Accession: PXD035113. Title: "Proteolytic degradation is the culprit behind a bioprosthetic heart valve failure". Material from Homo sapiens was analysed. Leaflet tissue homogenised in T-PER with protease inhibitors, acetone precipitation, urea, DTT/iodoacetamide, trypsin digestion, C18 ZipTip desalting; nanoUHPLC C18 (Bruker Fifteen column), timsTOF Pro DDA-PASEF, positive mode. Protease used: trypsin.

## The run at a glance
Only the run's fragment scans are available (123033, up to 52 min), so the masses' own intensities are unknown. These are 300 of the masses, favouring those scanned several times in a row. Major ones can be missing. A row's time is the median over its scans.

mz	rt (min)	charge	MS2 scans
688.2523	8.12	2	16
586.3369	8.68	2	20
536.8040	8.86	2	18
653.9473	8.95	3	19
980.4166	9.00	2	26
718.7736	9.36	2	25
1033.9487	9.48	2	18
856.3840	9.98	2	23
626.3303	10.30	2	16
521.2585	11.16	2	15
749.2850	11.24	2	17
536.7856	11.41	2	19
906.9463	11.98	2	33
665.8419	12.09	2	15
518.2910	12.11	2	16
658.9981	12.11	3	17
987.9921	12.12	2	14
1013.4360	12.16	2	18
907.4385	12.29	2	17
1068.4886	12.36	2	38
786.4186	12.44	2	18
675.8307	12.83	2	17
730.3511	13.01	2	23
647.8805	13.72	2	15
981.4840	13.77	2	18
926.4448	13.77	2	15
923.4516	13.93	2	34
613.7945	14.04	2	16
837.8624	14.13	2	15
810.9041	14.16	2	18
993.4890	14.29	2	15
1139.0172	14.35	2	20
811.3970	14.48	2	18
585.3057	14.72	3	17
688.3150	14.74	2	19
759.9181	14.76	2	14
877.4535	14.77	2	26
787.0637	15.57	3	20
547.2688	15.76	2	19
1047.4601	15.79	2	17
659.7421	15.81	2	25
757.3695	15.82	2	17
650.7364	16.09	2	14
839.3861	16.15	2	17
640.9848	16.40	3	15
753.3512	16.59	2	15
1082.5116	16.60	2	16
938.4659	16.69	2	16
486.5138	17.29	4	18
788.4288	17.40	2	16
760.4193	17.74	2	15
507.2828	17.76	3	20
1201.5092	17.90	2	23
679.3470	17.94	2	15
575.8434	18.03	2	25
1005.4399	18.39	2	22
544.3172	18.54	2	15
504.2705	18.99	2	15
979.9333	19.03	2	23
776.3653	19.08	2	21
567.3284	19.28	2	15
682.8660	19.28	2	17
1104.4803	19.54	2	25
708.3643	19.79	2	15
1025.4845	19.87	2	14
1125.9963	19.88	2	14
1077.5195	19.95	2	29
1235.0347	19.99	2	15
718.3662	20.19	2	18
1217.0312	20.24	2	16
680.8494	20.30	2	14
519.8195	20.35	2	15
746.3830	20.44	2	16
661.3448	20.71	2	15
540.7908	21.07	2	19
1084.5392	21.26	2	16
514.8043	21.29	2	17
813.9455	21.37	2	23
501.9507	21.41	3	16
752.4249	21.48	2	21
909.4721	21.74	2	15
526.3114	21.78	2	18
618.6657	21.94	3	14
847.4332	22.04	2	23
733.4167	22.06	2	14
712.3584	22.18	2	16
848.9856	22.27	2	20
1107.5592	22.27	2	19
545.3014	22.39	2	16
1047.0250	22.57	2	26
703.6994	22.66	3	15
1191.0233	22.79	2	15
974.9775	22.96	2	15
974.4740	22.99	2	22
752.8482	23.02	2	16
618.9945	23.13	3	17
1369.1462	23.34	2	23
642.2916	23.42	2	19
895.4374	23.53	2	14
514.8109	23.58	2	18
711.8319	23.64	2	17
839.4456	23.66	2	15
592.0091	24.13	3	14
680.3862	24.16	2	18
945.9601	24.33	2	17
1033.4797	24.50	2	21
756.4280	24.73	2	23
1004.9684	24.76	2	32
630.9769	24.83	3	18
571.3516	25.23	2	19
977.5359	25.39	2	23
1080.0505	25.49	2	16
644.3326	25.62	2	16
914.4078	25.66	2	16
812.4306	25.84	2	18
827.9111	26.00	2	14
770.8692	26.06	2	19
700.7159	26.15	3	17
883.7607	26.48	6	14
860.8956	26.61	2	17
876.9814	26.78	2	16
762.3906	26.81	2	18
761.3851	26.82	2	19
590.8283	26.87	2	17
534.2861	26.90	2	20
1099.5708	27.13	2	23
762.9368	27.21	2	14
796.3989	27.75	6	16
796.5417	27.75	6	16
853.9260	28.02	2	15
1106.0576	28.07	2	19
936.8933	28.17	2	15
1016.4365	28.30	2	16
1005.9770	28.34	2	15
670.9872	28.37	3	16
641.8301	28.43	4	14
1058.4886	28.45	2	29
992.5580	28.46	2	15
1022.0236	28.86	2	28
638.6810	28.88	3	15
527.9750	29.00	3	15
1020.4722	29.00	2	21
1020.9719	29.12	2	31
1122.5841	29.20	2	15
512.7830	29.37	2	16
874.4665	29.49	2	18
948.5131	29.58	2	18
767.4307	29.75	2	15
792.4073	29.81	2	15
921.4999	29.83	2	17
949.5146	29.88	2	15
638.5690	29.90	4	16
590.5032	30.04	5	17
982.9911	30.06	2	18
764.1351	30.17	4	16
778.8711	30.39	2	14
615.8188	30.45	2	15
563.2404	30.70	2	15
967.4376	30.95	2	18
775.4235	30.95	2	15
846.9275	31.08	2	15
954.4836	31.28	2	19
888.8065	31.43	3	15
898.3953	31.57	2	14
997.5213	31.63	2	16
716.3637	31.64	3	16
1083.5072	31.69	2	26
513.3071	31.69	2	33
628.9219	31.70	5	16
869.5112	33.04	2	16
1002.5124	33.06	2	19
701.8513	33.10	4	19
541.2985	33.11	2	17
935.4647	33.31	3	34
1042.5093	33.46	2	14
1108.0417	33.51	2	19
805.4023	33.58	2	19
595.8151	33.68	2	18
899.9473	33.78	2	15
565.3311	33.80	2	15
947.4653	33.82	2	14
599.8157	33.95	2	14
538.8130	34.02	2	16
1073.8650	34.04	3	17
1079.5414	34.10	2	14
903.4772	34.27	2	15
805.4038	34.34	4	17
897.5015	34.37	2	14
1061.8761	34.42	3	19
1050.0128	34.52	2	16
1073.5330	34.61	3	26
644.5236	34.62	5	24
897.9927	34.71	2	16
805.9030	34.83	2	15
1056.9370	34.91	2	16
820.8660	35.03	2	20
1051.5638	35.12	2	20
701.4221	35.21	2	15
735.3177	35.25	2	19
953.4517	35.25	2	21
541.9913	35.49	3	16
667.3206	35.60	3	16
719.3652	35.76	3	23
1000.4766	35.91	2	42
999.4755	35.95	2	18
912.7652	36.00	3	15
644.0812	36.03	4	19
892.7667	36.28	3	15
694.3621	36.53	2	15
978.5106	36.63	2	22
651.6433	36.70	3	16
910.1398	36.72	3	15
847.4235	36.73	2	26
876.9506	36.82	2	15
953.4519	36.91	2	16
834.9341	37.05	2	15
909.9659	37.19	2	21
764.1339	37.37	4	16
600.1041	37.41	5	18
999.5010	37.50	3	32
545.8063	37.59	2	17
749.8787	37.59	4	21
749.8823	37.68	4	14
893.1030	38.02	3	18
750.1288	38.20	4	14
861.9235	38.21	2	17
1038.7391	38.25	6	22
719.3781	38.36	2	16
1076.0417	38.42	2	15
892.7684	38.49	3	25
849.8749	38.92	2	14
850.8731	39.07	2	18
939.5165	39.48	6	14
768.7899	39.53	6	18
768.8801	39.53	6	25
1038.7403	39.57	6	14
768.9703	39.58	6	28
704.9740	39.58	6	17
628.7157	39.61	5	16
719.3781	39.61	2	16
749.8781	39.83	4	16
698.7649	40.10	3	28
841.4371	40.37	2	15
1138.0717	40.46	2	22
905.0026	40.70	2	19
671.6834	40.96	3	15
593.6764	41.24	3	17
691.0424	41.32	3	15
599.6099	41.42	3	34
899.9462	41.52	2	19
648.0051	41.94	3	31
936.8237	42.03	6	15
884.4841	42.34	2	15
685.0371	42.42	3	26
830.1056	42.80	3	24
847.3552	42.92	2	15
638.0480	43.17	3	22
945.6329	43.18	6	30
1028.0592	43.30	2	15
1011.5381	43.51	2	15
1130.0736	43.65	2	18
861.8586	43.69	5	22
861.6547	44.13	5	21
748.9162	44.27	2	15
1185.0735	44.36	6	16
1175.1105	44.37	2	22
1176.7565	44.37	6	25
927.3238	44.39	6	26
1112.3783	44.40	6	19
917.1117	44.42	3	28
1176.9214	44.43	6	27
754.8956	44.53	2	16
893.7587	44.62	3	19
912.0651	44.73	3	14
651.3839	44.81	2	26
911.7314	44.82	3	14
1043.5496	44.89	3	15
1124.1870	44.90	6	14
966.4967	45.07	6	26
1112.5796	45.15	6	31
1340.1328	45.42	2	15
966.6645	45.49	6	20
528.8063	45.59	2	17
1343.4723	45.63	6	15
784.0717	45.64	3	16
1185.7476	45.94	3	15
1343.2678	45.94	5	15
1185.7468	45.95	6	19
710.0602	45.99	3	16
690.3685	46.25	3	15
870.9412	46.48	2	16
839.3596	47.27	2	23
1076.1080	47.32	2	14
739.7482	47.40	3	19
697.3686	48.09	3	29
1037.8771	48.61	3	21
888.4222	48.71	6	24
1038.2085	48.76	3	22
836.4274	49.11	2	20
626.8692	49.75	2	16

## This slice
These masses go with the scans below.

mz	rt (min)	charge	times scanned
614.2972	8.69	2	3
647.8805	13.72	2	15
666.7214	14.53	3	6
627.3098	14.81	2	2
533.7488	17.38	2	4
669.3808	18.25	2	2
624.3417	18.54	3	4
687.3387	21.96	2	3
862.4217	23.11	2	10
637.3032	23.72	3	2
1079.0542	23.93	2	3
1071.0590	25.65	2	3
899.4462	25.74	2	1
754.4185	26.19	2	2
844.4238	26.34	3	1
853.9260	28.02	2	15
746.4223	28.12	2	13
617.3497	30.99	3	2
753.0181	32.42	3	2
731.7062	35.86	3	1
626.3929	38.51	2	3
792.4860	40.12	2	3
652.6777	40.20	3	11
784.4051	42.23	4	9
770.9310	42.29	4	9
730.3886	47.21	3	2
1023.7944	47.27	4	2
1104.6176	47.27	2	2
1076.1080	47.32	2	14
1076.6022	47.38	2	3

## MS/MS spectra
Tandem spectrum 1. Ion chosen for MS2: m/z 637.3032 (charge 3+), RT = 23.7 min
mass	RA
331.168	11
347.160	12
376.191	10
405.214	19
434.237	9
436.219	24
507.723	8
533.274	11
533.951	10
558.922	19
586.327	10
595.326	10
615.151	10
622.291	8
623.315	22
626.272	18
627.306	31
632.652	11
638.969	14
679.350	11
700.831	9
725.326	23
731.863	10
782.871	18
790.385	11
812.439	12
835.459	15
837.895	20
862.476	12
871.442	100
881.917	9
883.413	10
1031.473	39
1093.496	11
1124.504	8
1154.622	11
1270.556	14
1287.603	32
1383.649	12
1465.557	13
Likeliest peptide: FAQYLQQC[Carbamidomethyl]PFEDHVK
Estimated probability: 90%
Other possibilities: none found
Assignments:
- 405.214: int. QYL
- 436.219: y7²⁺
- 507.723: y8-NH3²⁺
- 533.274: int. QYLQ
- 595.326: a5
- 623.315: b5
- 627.306: y5
- 700.831: y11²⁺
- 725.326: int. PFEDHV
- 837.895: y13-NH3²⁺
- 871.442: y7
- 881.917: y14²⁺
- 1031.473: y8
- 1270.556: y10-NH3
- 1287.603: y10
- 1383.649: y11-NH3

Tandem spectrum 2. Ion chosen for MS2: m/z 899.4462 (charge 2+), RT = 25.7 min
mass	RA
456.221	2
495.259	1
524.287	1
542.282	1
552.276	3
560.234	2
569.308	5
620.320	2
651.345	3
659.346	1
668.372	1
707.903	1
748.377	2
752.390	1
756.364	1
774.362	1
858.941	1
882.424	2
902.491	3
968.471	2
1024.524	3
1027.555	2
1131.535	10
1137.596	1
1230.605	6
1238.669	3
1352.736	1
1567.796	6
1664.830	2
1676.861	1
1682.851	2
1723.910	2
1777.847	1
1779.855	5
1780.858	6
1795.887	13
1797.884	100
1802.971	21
Likeliest peptide: DNSKN[Deamidated]TLYLQMNSLR
Estimated probability: 45%
Other possibilities: DN[Deamidated]SKNTLYLQMNSLR, probability 40%
Assignments, assuming the first:
- 560.234: b5
- 569.308: y9²⁺
- 620.320: y5
- 748.377: y6
- 774.362: b7
- 1024.524: y8
- 1664.830: y14-H2O
- 1682.851: y14
- 1797.884: precursor

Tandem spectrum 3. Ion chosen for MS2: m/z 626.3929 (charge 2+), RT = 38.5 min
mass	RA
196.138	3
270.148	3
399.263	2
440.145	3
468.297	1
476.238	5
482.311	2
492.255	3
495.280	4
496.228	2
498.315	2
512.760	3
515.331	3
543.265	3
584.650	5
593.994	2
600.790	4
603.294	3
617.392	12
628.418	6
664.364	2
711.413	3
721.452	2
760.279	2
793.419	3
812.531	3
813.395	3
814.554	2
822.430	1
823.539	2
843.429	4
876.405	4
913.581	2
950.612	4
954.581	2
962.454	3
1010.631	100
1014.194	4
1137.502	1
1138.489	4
Likeliest peptide: QLPTALLQVLR
Estimated probability: 99%
Other possibilities: none found
Assignments:
- 515.331: y4
- 617.392: precursor-H2O²⁺
- 628.418: y5
- 812.531: y7
- 913.581: y8
- 1010.631: y9

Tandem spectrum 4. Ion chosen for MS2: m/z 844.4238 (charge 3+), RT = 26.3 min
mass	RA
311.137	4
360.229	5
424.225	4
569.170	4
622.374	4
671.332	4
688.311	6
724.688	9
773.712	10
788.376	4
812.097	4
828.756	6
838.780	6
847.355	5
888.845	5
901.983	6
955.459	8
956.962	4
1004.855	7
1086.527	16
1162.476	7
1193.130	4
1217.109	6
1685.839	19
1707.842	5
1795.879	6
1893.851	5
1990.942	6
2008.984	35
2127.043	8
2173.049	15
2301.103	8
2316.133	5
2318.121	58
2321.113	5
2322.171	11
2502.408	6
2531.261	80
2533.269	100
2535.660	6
Likeliest peptide: VLFYVDSEKLKQNDFNSVEEK
Estimated probability: 90%
Other possibilities: none found
Assignments:
- 360.229: b3
- 688.311: y6-NH3
- 724.688: y18³⁺
- 773.712: y19³⁺
- 955.459: y16²⁺
- 1086.527: y18²⁺
- 1707.842: y14
- 2008.984: y17
- 2301.103: y19-H2O
- 2531.261: precursor

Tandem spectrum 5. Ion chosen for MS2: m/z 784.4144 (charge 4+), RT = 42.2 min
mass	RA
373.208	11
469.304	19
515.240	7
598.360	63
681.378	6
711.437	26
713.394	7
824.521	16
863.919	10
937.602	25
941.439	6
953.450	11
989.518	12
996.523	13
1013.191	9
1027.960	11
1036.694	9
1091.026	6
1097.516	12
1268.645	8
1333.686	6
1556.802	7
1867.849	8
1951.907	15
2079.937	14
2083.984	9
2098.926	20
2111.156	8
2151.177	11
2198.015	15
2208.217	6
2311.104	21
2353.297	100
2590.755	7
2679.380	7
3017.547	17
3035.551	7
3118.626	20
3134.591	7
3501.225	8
Likeliest peptide: VAEGTQVLELPFKGDDITM[Oxidation]VLILPKPEK with a calcium ion in place of two protons (+37.947 Da); the site is not settled
Estimated probability: 30%
Other possibilities: VAEGTQVLELP[Oxidation]FKGDDITMVLILPKPEK + a calcium ion in place of two protons (+37.947 Da) (site open), probability 5%
Assignments, assuming the first:
- 373.208: y3
- 469.304: y8²⁺
- 598.360: y5
- 711.437: y6
- 824.521: y7
- 937.602: y8
- 1951.907: b18
- 2098.926: b19
- 2198.015: b20
- 2311.104: b21
- 3017.547: y27-H2O
- 3035.551: y27

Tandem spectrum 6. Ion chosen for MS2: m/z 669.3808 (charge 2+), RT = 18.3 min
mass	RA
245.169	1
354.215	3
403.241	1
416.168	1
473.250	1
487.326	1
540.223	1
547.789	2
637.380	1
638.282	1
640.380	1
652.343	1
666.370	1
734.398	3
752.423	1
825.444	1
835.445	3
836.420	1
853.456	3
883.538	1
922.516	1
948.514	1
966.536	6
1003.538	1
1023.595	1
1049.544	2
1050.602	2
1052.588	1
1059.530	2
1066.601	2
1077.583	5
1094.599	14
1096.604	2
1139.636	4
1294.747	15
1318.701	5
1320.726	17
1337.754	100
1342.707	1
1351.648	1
Likeliest peptide: [Carbamyl]-RPASPISTIQPK
Estimated probability: 25%
Other possibilities: none found
Assignments:
- 354.215: y3-H2O
- 734.398: b7-H2O
- 835.445: b8-H2O
- 836.420: b8-NH3
- 853.456: b8
- 883.538: y8
- 948.514: b9-H2O
- 966.536: b9
- 1023.595: y10-H2O
- 1066.601: a10
- 1077.583: b10-NH3
- 1094.599: b10
- 1337.754: precursor

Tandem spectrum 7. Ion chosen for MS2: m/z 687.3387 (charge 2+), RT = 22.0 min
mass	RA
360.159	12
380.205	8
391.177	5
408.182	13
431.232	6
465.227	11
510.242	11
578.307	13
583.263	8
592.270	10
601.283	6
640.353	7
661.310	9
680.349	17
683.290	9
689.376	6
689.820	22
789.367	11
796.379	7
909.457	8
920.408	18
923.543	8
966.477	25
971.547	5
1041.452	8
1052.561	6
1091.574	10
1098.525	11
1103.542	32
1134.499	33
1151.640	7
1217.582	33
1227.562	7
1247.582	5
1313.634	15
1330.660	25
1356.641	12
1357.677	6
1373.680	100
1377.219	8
Likeliest peptide: [Carbamyl]-INHGILYDEEK
Estimated probability: 85%
Other possibilities: none found
Assignments:
- 380.205: a3
- 391.177: b3-NH3
- 465.227: b4
- 578.307: b5
- 683.290: y5
- 796.379: y6
- 909.457: y7
- 966.477: y8
- 1098.525: b9
- 1103.542: y9
- 1217.582: y10
- 1227.562: b10
- 1373.680: precursor

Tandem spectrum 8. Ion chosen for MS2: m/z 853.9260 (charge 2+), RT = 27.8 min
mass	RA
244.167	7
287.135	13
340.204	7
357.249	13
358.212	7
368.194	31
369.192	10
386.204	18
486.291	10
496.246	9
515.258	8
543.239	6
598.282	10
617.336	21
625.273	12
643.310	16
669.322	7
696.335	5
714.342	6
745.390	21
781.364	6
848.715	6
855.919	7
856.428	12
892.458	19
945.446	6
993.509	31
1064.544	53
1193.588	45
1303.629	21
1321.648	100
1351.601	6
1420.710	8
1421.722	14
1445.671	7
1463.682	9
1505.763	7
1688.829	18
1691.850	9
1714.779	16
Likeliest peptide: ANTVQEATFQMELPK
Estimated probability: 99%
Other possibilities: none found
Assignments:
- 244.167: y2
- 287.135: b3
- 357.249: y3
- 368.194: b4-H2O
- 386.204: b4
- 486.291: y4
- 496.246: b5-H2O
- 617.336: y5
- 643.310: b6
- 696.335: b7-H2O
- 714.342: b7
- 745.390: y6
- 892.458: y7
- 993.509: y8
- 1064.544: y9
- 1193.588: y10
- 1303.629: y11-H2O
- 1321.648: y11
- 1420.710: y12
- 1445.671: b13-H2O
- 1463.682: b13

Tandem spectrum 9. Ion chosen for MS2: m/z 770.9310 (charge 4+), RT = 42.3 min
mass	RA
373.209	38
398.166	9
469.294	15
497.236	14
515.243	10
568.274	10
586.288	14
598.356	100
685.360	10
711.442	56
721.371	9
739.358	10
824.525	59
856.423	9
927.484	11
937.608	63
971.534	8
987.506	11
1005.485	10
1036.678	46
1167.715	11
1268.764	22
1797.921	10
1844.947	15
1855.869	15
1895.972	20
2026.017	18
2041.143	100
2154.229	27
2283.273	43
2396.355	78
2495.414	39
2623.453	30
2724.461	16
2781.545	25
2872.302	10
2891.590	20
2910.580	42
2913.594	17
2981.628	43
Likeliest peptide: VAEGTQVLELPFKGDDITMVLILPKPEK
Estimated probability: 99%
Other possibilities: none found
Assignments:
- 373.209: y3
- 568.274: b6-H2O
- 586.288: b6
- 598.356: y5
- 685.360: b7
- 711.442: y6
- 824.525: y7
- 927.484: b9
- 937.608: y8
- 1036.678: y9
- 1167.715: y10
- 1268.764: y11
- 1895.972: b18-H2O
- 2041.143: y18
- 2154.229: y19
- 2283.273: y20
- 2396.355: y21
- 2495.414: y22
- 2781.545: y25
- 2910.580: y26
- 2981.628: y27

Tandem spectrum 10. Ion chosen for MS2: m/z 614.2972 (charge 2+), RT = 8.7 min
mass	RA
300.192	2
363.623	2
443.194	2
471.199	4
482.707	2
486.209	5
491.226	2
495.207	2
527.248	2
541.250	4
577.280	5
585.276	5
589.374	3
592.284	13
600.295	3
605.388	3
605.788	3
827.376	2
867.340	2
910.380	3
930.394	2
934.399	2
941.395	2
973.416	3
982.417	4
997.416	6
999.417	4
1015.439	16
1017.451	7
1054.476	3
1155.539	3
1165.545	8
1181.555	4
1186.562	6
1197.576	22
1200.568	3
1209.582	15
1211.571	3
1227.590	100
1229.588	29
Likeliest peptide: IVSGDEEGFFK
Estimated probability: 90%
Other possibilities: none found
Assignments:
- 300.192: b3
- 605.788: precursor-NH3²⁺
- 910.380: y8-H2O
- 934.399: b9
- 997.416: y9-H2O
- 1015.439: y9
- 1227.590: precursor

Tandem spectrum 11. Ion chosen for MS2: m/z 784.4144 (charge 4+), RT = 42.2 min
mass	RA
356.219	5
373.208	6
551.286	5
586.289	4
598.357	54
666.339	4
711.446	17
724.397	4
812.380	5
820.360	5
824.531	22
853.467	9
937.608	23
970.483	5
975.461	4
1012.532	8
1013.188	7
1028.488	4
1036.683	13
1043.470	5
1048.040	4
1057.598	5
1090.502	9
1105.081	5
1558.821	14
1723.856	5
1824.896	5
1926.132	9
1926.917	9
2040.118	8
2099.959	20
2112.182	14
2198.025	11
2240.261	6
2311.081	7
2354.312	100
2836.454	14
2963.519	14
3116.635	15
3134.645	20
Likeliest peptide: VAEGTQVLELPFKGDDITM[Oxidation]VLILPKPEK + a calcium ion in place of two protons (+37.947 Da) (site open)
Estimated probability: 30%
Other possibilities: VAEGTQVLELP[Oxidation]FKGDDITMVLILPKPEK plus a calcium ion in place of two protons (+37.947 Da), site not determined, probability 10%
Assignments, assuming the first:
- 356.219: y6²⁺
- 373.208: y3
- 586.289: b6
- 598.357: y5
- 711.446: y6
- 824.531: y7
- 937.608: y8
- 1012.532: y27³⁺
- 1036.683: y9
- 1048.040: y18²⁺
- 1090.502: b20-H2O²⁺
- 2198.025: b20
- 2311.081: b21
- 3134.645: precursor

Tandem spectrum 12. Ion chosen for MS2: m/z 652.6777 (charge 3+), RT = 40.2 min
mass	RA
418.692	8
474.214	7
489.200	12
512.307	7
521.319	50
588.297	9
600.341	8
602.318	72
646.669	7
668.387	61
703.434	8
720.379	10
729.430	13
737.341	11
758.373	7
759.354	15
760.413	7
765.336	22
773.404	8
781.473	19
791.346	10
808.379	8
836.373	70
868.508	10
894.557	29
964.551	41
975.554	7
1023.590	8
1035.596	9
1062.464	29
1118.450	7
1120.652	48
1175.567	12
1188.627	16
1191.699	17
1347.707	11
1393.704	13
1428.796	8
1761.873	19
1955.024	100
Likeliest peptide: H[Carbamidomethyl]PYFYAPELLFFAKR
Estimated probability: 45%
Other possibilities: [Carbamidomethyl]-HPYFYAPELLFFAKR, probability 15%
Assignments, assuming the first:
- 418.692: b6²⁺
- 512.307: y8²⁺
- 521.319: y4
- 600.341: int. PELLF
- 646.669: precursor-H2O³⁺
- 668.387: y5
- 737.341: a5
- 765.336: b5
- 781.473: y6
- 808.379: a6
- 836.373: b6
- 894.557: y7
- 1023.590: y8
- 1062.464: b8
- 1120.652: y9
- 1175.567: b9
- 1191.699: y10

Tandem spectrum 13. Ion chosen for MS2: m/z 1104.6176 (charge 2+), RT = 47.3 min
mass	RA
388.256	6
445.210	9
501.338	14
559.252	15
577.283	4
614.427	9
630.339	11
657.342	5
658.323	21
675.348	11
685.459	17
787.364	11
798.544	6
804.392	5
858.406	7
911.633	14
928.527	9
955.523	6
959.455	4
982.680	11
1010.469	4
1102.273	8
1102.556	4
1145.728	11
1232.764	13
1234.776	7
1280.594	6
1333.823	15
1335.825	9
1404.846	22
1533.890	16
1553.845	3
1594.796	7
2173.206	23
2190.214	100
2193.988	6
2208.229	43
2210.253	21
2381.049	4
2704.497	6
Likeliest peptide: unassigned

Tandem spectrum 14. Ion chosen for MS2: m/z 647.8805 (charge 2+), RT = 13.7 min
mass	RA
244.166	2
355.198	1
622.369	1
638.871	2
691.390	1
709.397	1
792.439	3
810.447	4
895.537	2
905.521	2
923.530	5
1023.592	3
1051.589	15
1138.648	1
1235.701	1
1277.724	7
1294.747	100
Likeliest peptide: RPASPISTIQPK
Estimated probability: 99%
Other possibilities: none found
Assignments:
- 244.166: y2
- 622.369: b6
- 638.871: precursor-H2O²⁺
- 691.390: b7-H2O
- 709.397: b7
- 792.439: b8-H2O
- 810.447: b8
- 895.537: a9
- 905.521: b9-H2O
- 923.530: b9
- 1023.592: y10-H2O
- 1051.589: b10
- 1138.648: y11
- 1294.747: precursor

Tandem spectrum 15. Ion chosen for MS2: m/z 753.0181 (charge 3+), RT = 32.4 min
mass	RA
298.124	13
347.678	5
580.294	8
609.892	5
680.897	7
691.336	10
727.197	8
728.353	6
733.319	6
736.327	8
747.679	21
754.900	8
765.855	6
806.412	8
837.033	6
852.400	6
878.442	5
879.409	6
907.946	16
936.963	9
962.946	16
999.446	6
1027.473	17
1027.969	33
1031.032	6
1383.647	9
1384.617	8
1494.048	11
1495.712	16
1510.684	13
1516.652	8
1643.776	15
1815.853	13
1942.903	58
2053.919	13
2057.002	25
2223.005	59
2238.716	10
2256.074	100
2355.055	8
Likeliest peptide: WQQGNIFSCSVMHEALHNR
Estimated probability: 70%
Other possibilities: none found
Assignments:
- 298.124: b2-NH3
- 765.855: y13²⁺
- 879.409: y15²⁺
- 962.946: y17-H2O²⁺
- 1027.473: y18-NH3²⁺
- 1027.969: y18-NH3²⁺ M+1
- 1383.647: y12
- 1643.776: y14
- 1942.903: y17
- 2053.919: y18-NH3

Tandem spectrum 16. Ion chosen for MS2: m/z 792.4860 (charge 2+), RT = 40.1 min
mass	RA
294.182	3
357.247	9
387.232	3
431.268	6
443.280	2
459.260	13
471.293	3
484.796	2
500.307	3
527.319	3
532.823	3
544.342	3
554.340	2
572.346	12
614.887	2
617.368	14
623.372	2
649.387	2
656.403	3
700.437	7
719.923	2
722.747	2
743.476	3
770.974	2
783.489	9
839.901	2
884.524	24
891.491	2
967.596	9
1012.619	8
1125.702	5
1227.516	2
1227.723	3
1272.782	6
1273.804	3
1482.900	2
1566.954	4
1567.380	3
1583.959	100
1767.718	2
Likeliest peptide: TPLFLKPGIPYPIK
Estimated probability: 99%
Other possibilities: none found
Assignments:
- 294.182: b3-H2O
- 357.247: y3
- 431.268: a4
- 459.260: b4
- 471.293: int. PLFL
- 532.823: b10²⁺
- 554.340: b5-H2O
- 572.346: b5
- 617.368: y5
- 700.437: b6
- 783.489: precursor-H2O²⁺
- 884.524: y8
- 967.596: b9
- 1012.619: y9
- 1125.702: y10
- 1227.723: b11
- 1272.782: y11
- 1482.900: y13
- 1583.959: precursor

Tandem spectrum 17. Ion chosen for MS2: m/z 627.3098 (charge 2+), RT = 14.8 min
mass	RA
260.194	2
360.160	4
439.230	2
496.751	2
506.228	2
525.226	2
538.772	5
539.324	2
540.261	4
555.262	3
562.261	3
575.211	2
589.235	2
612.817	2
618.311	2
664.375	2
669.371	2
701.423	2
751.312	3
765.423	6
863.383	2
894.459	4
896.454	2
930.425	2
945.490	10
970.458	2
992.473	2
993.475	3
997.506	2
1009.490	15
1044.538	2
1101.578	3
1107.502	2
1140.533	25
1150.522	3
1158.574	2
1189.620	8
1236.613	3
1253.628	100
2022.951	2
Likeliest peptide: LMDETM[Oxidation]KELK
Estimated probability: 99%
Other possibilities: none found
Assignments:
- 260.194: y2
- 360.160: b3
- 506.228: int. ETM[Oxidation]K
- 562.261: y9-NH3²⁺
- 618.311: precursor-H2O²⁺
- 664.375: y5
- 701.423: y6-CH4SO
- 765.423: y6
- 894.459: y7
- 930.425: b8-CH4SO
- 945.490: y8-CH4SO
- 992.473: y8-NH3
- 1009.490: y8
- 1107.502: b9
- 1140.533: y9

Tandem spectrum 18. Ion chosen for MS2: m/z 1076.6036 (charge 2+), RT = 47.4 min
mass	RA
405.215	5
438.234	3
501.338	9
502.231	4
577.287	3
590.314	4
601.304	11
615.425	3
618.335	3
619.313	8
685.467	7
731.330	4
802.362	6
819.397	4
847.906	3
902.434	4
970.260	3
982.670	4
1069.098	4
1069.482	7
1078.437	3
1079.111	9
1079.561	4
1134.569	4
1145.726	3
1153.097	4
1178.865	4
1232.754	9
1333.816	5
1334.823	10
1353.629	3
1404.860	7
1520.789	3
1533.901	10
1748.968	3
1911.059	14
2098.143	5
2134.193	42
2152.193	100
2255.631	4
Likeliest peptide: QLYN[Deamidated]VEATSYALLALLQLK
Estimated probability: 95%
Other possibilities: none found
Assignments:
- 405.215: b3
- 501.338: y4
- 502.231: b4-H2O
- 601.304: b5-H2O
- 619.313: b5
- 685.467: y6
- 731.330: b6-NH3
- 802.362: b7-NH3
- 819.397: b7
- 902.434: b8-H2O
- 982.670: y9
- 1145.726: y10
- 1232.754: y11
- 1333.816: y12
- 1404.860: y13
- 1520.789: b14-H2O
- 1533.901: y14
- 1911.059: y17
- 2152.193: precursor

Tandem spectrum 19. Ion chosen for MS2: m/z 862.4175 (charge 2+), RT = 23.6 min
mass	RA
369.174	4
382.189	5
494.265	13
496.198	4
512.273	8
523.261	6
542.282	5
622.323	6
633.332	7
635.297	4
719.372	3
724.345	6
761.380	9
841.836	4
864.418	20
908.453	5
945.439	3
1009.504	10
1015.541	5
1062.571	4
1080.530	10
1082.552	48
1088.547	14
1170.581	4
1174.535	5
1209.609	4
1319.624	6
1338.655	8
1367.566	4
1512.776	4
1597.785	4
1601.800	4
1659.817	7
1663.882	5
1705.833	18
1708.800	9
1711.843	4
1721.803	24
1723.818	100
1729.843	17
Likeliest peptide: AN[Deamidated]TVQEATFQM[Oxidation]ELPK
Estimated probability: 80%
Other possibilities: none found
Assignments:
- 369.174: b4-H2O
- 633.332: y5
- 761.380: y6
- 908.453: y7
- 945.439: b9-H2O
- 1009.504: y8
- 1080.530: y9
- 1174.535: b11-CH4SO
- 1319.624: y11-H2O
- 1367.566: b12
- 1723.818: precursor

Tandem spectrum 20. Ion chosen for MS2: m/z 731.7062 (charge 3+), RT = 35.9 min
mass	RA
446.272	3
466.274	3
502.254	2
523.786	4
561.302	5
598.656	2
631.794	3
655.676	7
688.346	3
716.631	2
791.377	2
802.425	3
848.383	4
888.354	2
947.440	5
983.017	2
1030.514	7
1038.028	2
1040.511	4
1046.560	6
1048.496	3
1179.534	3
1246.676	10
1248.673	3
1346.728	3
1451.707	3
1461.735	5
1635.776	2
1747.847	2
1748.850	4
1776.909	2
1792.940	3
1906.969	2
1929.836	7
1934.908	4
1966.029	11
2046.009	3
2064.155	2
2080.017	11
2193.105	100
Likeliest peptide: IDGDKDGFVTVDELKDWIK
Estimated probability: 99%
Other possibilities: none found
Assignments:
- 446.272: y3
- 466.274: y7²⁺
- 523.786: y8²⁺
- 561.302: y4
- 631.794: b12²⁺
- 655.676: y17³⁺
- 848.383: b8
- 947.440: b9
- 983.017: y17²⁺
- 1040.511: y18²⁺
- 1046.560: y8
- 1048.496: b10
- 1246.676: y10
- 1747.847: b16
- 1748.850: b16 M+1
- 1792.940: y15
- 2080.017: y18
- 2193.105: precursor

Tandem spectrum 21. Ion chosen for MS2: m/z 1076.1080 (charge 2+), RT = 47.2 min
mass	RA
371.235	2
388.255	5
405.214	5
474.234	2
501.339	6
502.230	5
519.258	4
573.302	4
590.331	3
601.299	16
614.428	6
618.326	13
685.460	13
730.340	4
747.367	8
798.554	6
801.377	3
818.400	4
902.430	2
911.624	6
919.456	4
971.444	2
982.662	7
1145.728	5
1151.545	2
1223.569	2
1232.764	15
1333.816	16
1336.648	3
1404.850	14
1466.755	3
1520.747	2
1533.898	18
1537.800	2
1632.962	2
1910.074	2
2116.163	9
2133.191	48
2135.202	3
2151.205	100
Against scan 18, this peptide measures about 0.99 Da lighter. The peaks in common include that scan's y4, y6, y9, y10, y11, y12, y13 and y14. Shifted by that mass: scan 18's b5 to 618.326, b7 to 818.400, y17 to 1910.074.
Likeliest peptide: QLYNVEATSYALLALLQLK
Estimated probability: 99%
Other possibilities: none found
Assignments:
- 371.235: y3-NH3
- 388.255: y3
- 405.214: b3
- 501.339: y4
- 502.230: b4-NH3
- 519.258: b4
- 590.331: a5
- 601.299: b5-NH3
- 614.428: y5
- 618.326: b5
- 685.460: y6
- 730.340: b6-NH3
- 747.367: b6
- 798.554: y7
- 801.377: b7-NH3
- 818.400: b7
- 902.430: b8-NH3
- 911.624: y8
- 919.456: b8
- 982.662: y9
- 1145.728: y10
- 1151.545: b10-H2O
- 1223.569: b11-NH3
- 1232.764: y11
- 1333.816: y12
- 1336.648: b12-NH3
- 1404.850: y13
- 1466.755: b13
- 1520.747: b14-NH3
- 1533.898: y14
- 1537.800: b14
- 1632.962: y15
- 1910.074: y17
- 2151.205: precursor

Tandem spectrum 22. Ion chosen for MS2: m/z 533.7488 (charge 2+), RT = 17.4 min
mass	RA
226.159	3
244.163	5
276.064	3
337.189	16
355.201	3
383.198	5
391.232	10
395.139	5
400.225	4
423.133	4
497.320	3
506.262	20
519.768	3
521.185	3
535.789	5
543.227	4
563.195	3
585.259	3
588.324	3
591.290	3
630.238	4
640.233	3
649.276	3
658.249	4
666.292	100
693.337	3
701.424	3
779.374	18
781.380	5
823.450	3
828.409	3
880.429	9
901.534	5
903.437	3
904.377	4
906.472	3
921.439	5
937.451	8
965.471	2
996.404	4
Likeliest peptide: EGTLC[Carbamidomethyl]DFPK
Estimated probability: 99%
Other possibilities: none found
Assignments:
- 244.163: y2
- 276.064: int. C[Carbamidomethyl]D
- 383.198: b4-H2O
- 391.232: y3
- 423.133: int. C[Carbamidomethyl]DF
- 506.262: y4
- 543.227: b5-H2O
- 649.276: y5-NH3
- 658.249: b6-H2O
- 666.292: y5
- 779.374: y6
- 880.429: y7
- 937.451: y8

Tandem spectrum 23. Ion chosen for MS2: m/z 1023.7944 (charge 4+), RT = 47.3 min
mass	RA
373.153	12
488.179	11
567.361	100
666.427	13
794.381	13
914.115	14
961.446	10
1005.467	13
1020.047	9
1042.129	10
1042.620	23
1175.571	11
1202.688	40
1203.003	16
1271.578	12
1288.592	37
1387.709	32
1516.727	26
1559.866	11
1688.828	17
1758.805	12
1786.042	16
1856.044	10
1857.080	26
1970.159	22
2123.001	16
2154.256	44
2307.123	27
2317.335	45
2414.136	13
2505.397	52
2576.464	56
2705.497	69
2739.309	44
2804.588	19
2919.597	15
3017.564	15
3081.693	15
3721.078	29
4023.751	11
Likeliest peptide: WE[Carbamidomethyl]DPGKQLYNVEATSYALLALLQLKDFDFVPPVVR
Estimated probability: 40%
Other possibilities: [Carbamidomethyl]-WEDPGKQLYNVEATSYALLALLQLKDFDFVPPVVR, probability 20%
Assignments, assuming the first:
- 373.153: b2
- 488.179: b3
- 567.361: y5
- 666.427: y6
- 794.381: b13²⁺
- 961.446: b16-NH3²⁺
- 1005.467: b17²⁺
- 1042.129: y18²⁺
- 1202.688: y21²⁺
- 1271.578: b10-NH3
- 1288.592: b10
- 1387.709: b24²⁺
- 1516.727: b12
- 1559.866: y13
- 1758.805: b15-NH3
- 1786.042: y15
- 1857.080: y16
- 1970.159: y17
- 2123.001: b18
- 2154.256: y19
- 2307.123: b20
- 2317.335: y20
- 2505.397: y22
- 2576.464: y23
- 2705.497: y24
- 2804.588: y25
- 3017.564: b26
- 3081.693: y27

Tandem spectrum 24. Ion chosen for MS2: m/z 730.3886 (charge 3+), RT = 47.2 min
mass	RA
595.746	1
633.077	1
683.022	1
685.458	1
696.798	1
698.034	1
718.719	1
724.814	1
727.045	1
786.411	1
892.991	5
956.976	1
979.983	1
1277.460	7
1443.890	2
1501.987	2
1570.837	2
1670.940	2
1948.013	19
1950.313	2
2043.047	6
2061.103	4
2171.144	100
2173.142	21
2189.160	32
Likeliest peptide: QLYNVEATSYALLALLQLK plus a calcium ion in place of two protons (+37.947 Da), site not determined
Estimated probability: 40%
Other possibilities: none found
Assignments:
- 685.458: y6
- 786.411: y14²⁺
- 892.991: y16²⁺
- 1948.013: y17
- 2043.047: b18
- 2061.103: y18
- 2189.160: precursor

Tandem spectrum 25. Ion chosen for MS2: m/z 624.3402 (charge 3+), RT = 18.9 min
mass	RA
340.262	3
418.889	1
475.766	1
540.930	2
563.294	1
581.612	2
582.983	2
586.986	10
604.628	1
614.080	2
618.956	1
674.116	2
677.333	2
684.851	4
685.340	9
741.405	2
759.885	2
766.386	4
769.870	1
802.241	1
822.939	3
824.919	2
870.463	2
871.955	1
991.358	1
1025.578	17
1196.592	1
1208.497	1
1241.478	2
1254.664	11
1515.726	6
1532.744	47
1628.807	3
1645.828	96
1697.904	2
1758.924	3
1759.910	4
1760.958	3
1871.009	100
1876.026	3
Likeliest peptide: LLIYDNNKRPSGIPDR
Estimated probability: 90%
Other possibilities: none found
Assignments:
- 340.262: b3
- 684.851: y12²⁺
- 766.386: y13²⁺
- 822.939: y14²⁺
- 870.463: y15-H2O²⁺
- 1025.578: y9
- 1871.009: precursor

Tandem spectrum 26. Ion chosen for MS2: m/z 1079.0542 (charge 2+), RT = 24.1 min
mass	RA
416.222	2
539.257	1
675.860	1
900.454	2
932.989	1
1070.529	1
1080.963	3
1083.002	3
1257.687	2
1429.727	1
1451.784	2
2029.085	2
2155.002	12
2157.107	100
Likeliest peptide: GAQGPAGPAGPP[Oxidation]GLIGEQGISGPR
Estimated probability: 35%
Other possibilities: none found
Assignments:
- 416.222: y4
- 539.257: b7
- 900.454: y9
- 1070.529: precursor-NH3²⁺
- 2029.085: y22
- 2157.107: precursor

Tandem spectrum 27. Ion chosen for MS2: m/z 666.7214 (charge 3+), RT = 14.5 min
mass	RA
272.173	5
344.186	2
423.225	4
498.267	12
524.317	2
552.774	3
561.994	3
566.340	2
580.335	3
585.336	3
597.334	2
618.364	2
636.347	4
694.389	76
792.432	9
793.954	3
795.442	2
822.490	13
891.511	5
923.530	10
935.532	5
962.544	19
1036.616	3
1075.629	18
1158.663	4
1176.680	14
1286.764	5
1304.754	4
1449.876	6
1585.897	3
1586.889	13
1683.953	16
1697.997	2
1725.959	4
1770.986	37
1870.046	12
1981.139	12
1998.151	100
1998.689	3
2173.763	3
Likeliest peptide: KVSPHSGVVALTKPVPEPR
Estimated probability: 99%
Other possibilities: none found
Assignments:
- 272.173: y2
- 423.225: int. PVPE
- 498.267: y4
- 561.994: y16³⁺
- 580.335: b12-NH3²⁺
- 597.334: y5
- 636.347: b6
- 694.389: y6
- 792.432: b8
- 793.954: y15²⁺
- 822.490: y7
- 891.511: b9
- 923.530: y8
- 935.532: y18²⁺
- 962.544: b10
- 1036.616: y9
- 1075.629: b11
- 1158.663: b12-H2O
- 1176.680: b12
- 1286.764: b13-H2O
- 1304.754: b13
- 1586.889: y15
- 1683.953: y16
- 1770.986: y17
- 1870.046: y18
- 1998.151: precursor

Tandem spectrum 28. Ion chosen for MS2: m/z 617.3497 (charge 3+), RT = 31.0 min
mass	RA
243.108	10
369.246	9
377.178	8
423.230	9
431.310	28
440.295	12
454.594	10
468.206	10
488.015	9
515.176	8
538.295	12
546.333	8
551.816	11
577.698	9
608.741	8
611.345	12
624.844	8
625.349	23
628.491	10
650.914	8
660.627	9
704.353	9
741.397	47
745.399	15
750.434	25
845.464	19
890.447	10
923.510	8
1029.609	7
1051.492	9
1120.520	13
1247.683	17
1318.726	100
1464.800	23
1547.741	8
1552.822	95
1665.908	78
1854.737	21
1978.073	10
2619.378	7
Likeliest peptide: ALLAYAFALAGNQDKRK
Estimated probability: 99%
Other possibilities: none found
Assignments:
- 243.108: int. NQ
- 369.246: b4
- 423.230: y7²⁺
- 431.310: y3
- 546.333: y4
- 611.345: precursor-H2O³⁺
- 741.397: y13²⁺
- 845.464: y7
- 1247.683: y11
- 1318.726: y12
- 1552.822: y14
- 1665.908: y15

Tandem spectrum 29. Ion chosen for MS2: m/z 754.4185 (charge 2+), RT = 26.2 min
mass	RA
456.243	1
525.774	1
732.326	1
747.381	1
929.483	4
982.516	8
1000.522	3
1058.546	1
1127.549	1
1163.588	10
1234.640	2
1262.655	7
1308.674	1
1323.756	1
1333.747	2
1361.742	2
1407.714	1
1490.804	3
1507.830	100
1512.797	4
Likeliest peptide: RAPSTW[Oxidation]LTAYVVK
Estimated probability: 25%
Other possibilities: RAP[Oxidation]STWLTAYVVK, probability 15%
Assignments, assuming the first:
- 456.243: b8-H2O²⁺
- 929.483: b8
- 982.516: b9-H2O
- 1000.522: b9
- 1163.588: b10
- 1262.655: b11
- 1507.830: precursor

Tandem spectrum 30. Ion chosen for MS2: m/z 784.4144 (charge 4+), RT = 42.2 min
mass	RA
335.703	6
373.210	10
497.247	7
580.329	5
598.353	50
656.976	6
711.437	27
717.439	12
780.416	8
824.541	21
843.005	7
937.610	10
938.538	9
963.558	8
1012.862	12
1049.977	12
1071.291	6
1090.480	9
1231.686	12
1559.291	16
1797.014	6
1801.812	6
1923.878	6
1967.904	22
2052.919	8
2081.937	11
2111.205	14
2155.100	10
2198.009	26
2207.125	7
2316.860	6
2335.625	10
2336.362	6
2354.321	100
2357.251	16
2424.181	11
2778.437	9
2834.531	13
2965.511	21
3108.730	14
Likeliest peptide: VAEGTQVLELPFKGDDITM[Oxidation]VLILPKPEK + a calcium ion in place of two protons (+37.947 Da) (site open)
Estimated probability: 35%
Other possibilities: none found
Assignments:
- 373.210: y3
- 598.353: y5
- 711.437: y6
- 780.416: b8-H2O
- 937.610: y8
- 1049.977: b19²⁺
- 2081.937: b19-NH3
- 2198.009: b20
- 2424.181: b22
- 2778.437: y24

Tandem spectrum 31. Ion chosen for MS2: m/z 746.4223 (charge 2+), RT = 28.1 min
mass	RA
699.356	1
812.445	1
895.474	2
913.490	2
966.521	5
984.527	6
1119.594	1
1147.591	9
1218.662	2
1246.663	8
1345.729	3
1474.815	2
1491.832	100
Likeliest peptide: RAPSTWLTAYVVK
Estimated probability: 99%
Other possibilities: none found
Assignments:
- 699.356: b6
- 812.445: b7
- 895.474: b8-H2O
- 913.490: b8
- 966.521: b9-H2O
- 984.527: b9
- 1119.594: a10
- 1147.591: b10
- 1218.662: a11
- 1246.663: b11
- 1345.729: b12
- 1491.832: precursor

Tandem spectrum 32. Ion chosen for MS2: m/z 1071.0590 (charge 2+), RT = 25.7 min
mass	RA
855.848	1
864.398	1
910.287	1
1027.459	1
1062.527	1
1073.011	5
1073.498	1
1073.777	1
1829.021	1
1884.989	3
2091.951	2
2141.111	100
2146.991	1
Likeliest peptide: GAQGPAGPAGPPGLIGEQGISGPR
Estimated probability: 60%
Other possibilities: none found
Assignments:
- 1062.527: precursor-NH3²⁺
- 1884.989: y21
- 2141.111: precursor

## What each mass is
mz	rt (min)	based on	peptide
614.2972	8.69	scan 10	IVSGDEEGFFK
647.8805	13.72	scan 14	RPASPISTIQPK
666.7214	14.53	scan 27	KVSPHSGVVALTKPVPEPR
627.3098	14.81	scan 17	LMDETM[Oxidation]KELK
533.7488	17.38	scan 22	EGTLC[Carbamidomethyl]DFPK
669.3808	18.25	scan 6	[Carbamyl]-RPASPISTIQPK (only a guess)
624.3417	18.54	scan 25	LLIYDNNKRPSGIPDR
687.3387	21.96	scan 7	[Carbamyl]-INHGILYDEEK
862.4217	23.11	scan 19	AN[Deamidated]TVQEATFQM[Oxidation]ELPK (uncertain)
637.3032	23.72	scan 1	FAQYLQQC[Carbamidomethyl]PFEDHVK
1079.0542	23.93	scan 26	GAQGPAGPAGPP[Oxidation]GLIGEQGISGPR (only a guess)
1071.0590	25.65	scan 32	GAQGPAGPAGPPGLIGEQGISGPR (uncertain)
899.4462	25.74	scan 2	DNSKN[Deamidated]TLYLQMNSLR (site uncertain)
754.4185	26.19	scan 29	RAPSTW[Oxidation]LTAYVVK (only a guess)
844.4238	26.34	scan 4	VLFYVDSEKLKQNDFNSVEEK
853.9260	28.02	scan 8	ANTVQEATFQMELPK
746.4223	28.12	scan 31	RAPSTWLTAYVVK
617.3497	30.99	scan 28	ALLAYAFALAGNQDKRK
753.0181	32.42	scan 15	WQQGNIFSCSVMHEALHNR (uncertain)
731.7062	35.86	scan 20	IDGDKDGFVTVDELKDWIK
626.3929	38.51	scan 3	QLPTALLQVLR
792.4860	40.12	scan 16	TPLFLKPGIPYPIK
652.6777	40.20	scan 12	H[Carbamidomethyl]PYFYAPELLFFAKR (only a guess)
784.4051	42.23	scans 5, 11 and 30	VAEGTQVLELPFKGDDITM[Oxidation]VLILPKPEK + a calcium ion in place of two protons (+37.947 Da) (site open) (only a guess)
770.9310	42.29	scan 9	VAEGTQVLELPFKGDDITMVLILPKPEK
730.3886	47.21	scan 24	QLYNVEATSYALLALLQLK and a calcium ion in place of two protons (+37.947 Da), position not fixed by the fragments (only a guess)
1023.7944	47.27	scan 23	WE[Carbamidomethyl]DPGKQLYNVEATSYALLALLQLKDFDFVPPVVR (only a guess)
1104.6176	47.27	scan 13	not assigned
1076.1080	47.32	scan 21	QLYNVEATSYALLALLQLK
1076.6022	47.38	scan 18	QLYN[Deamidated]VEATSYALLALLQLK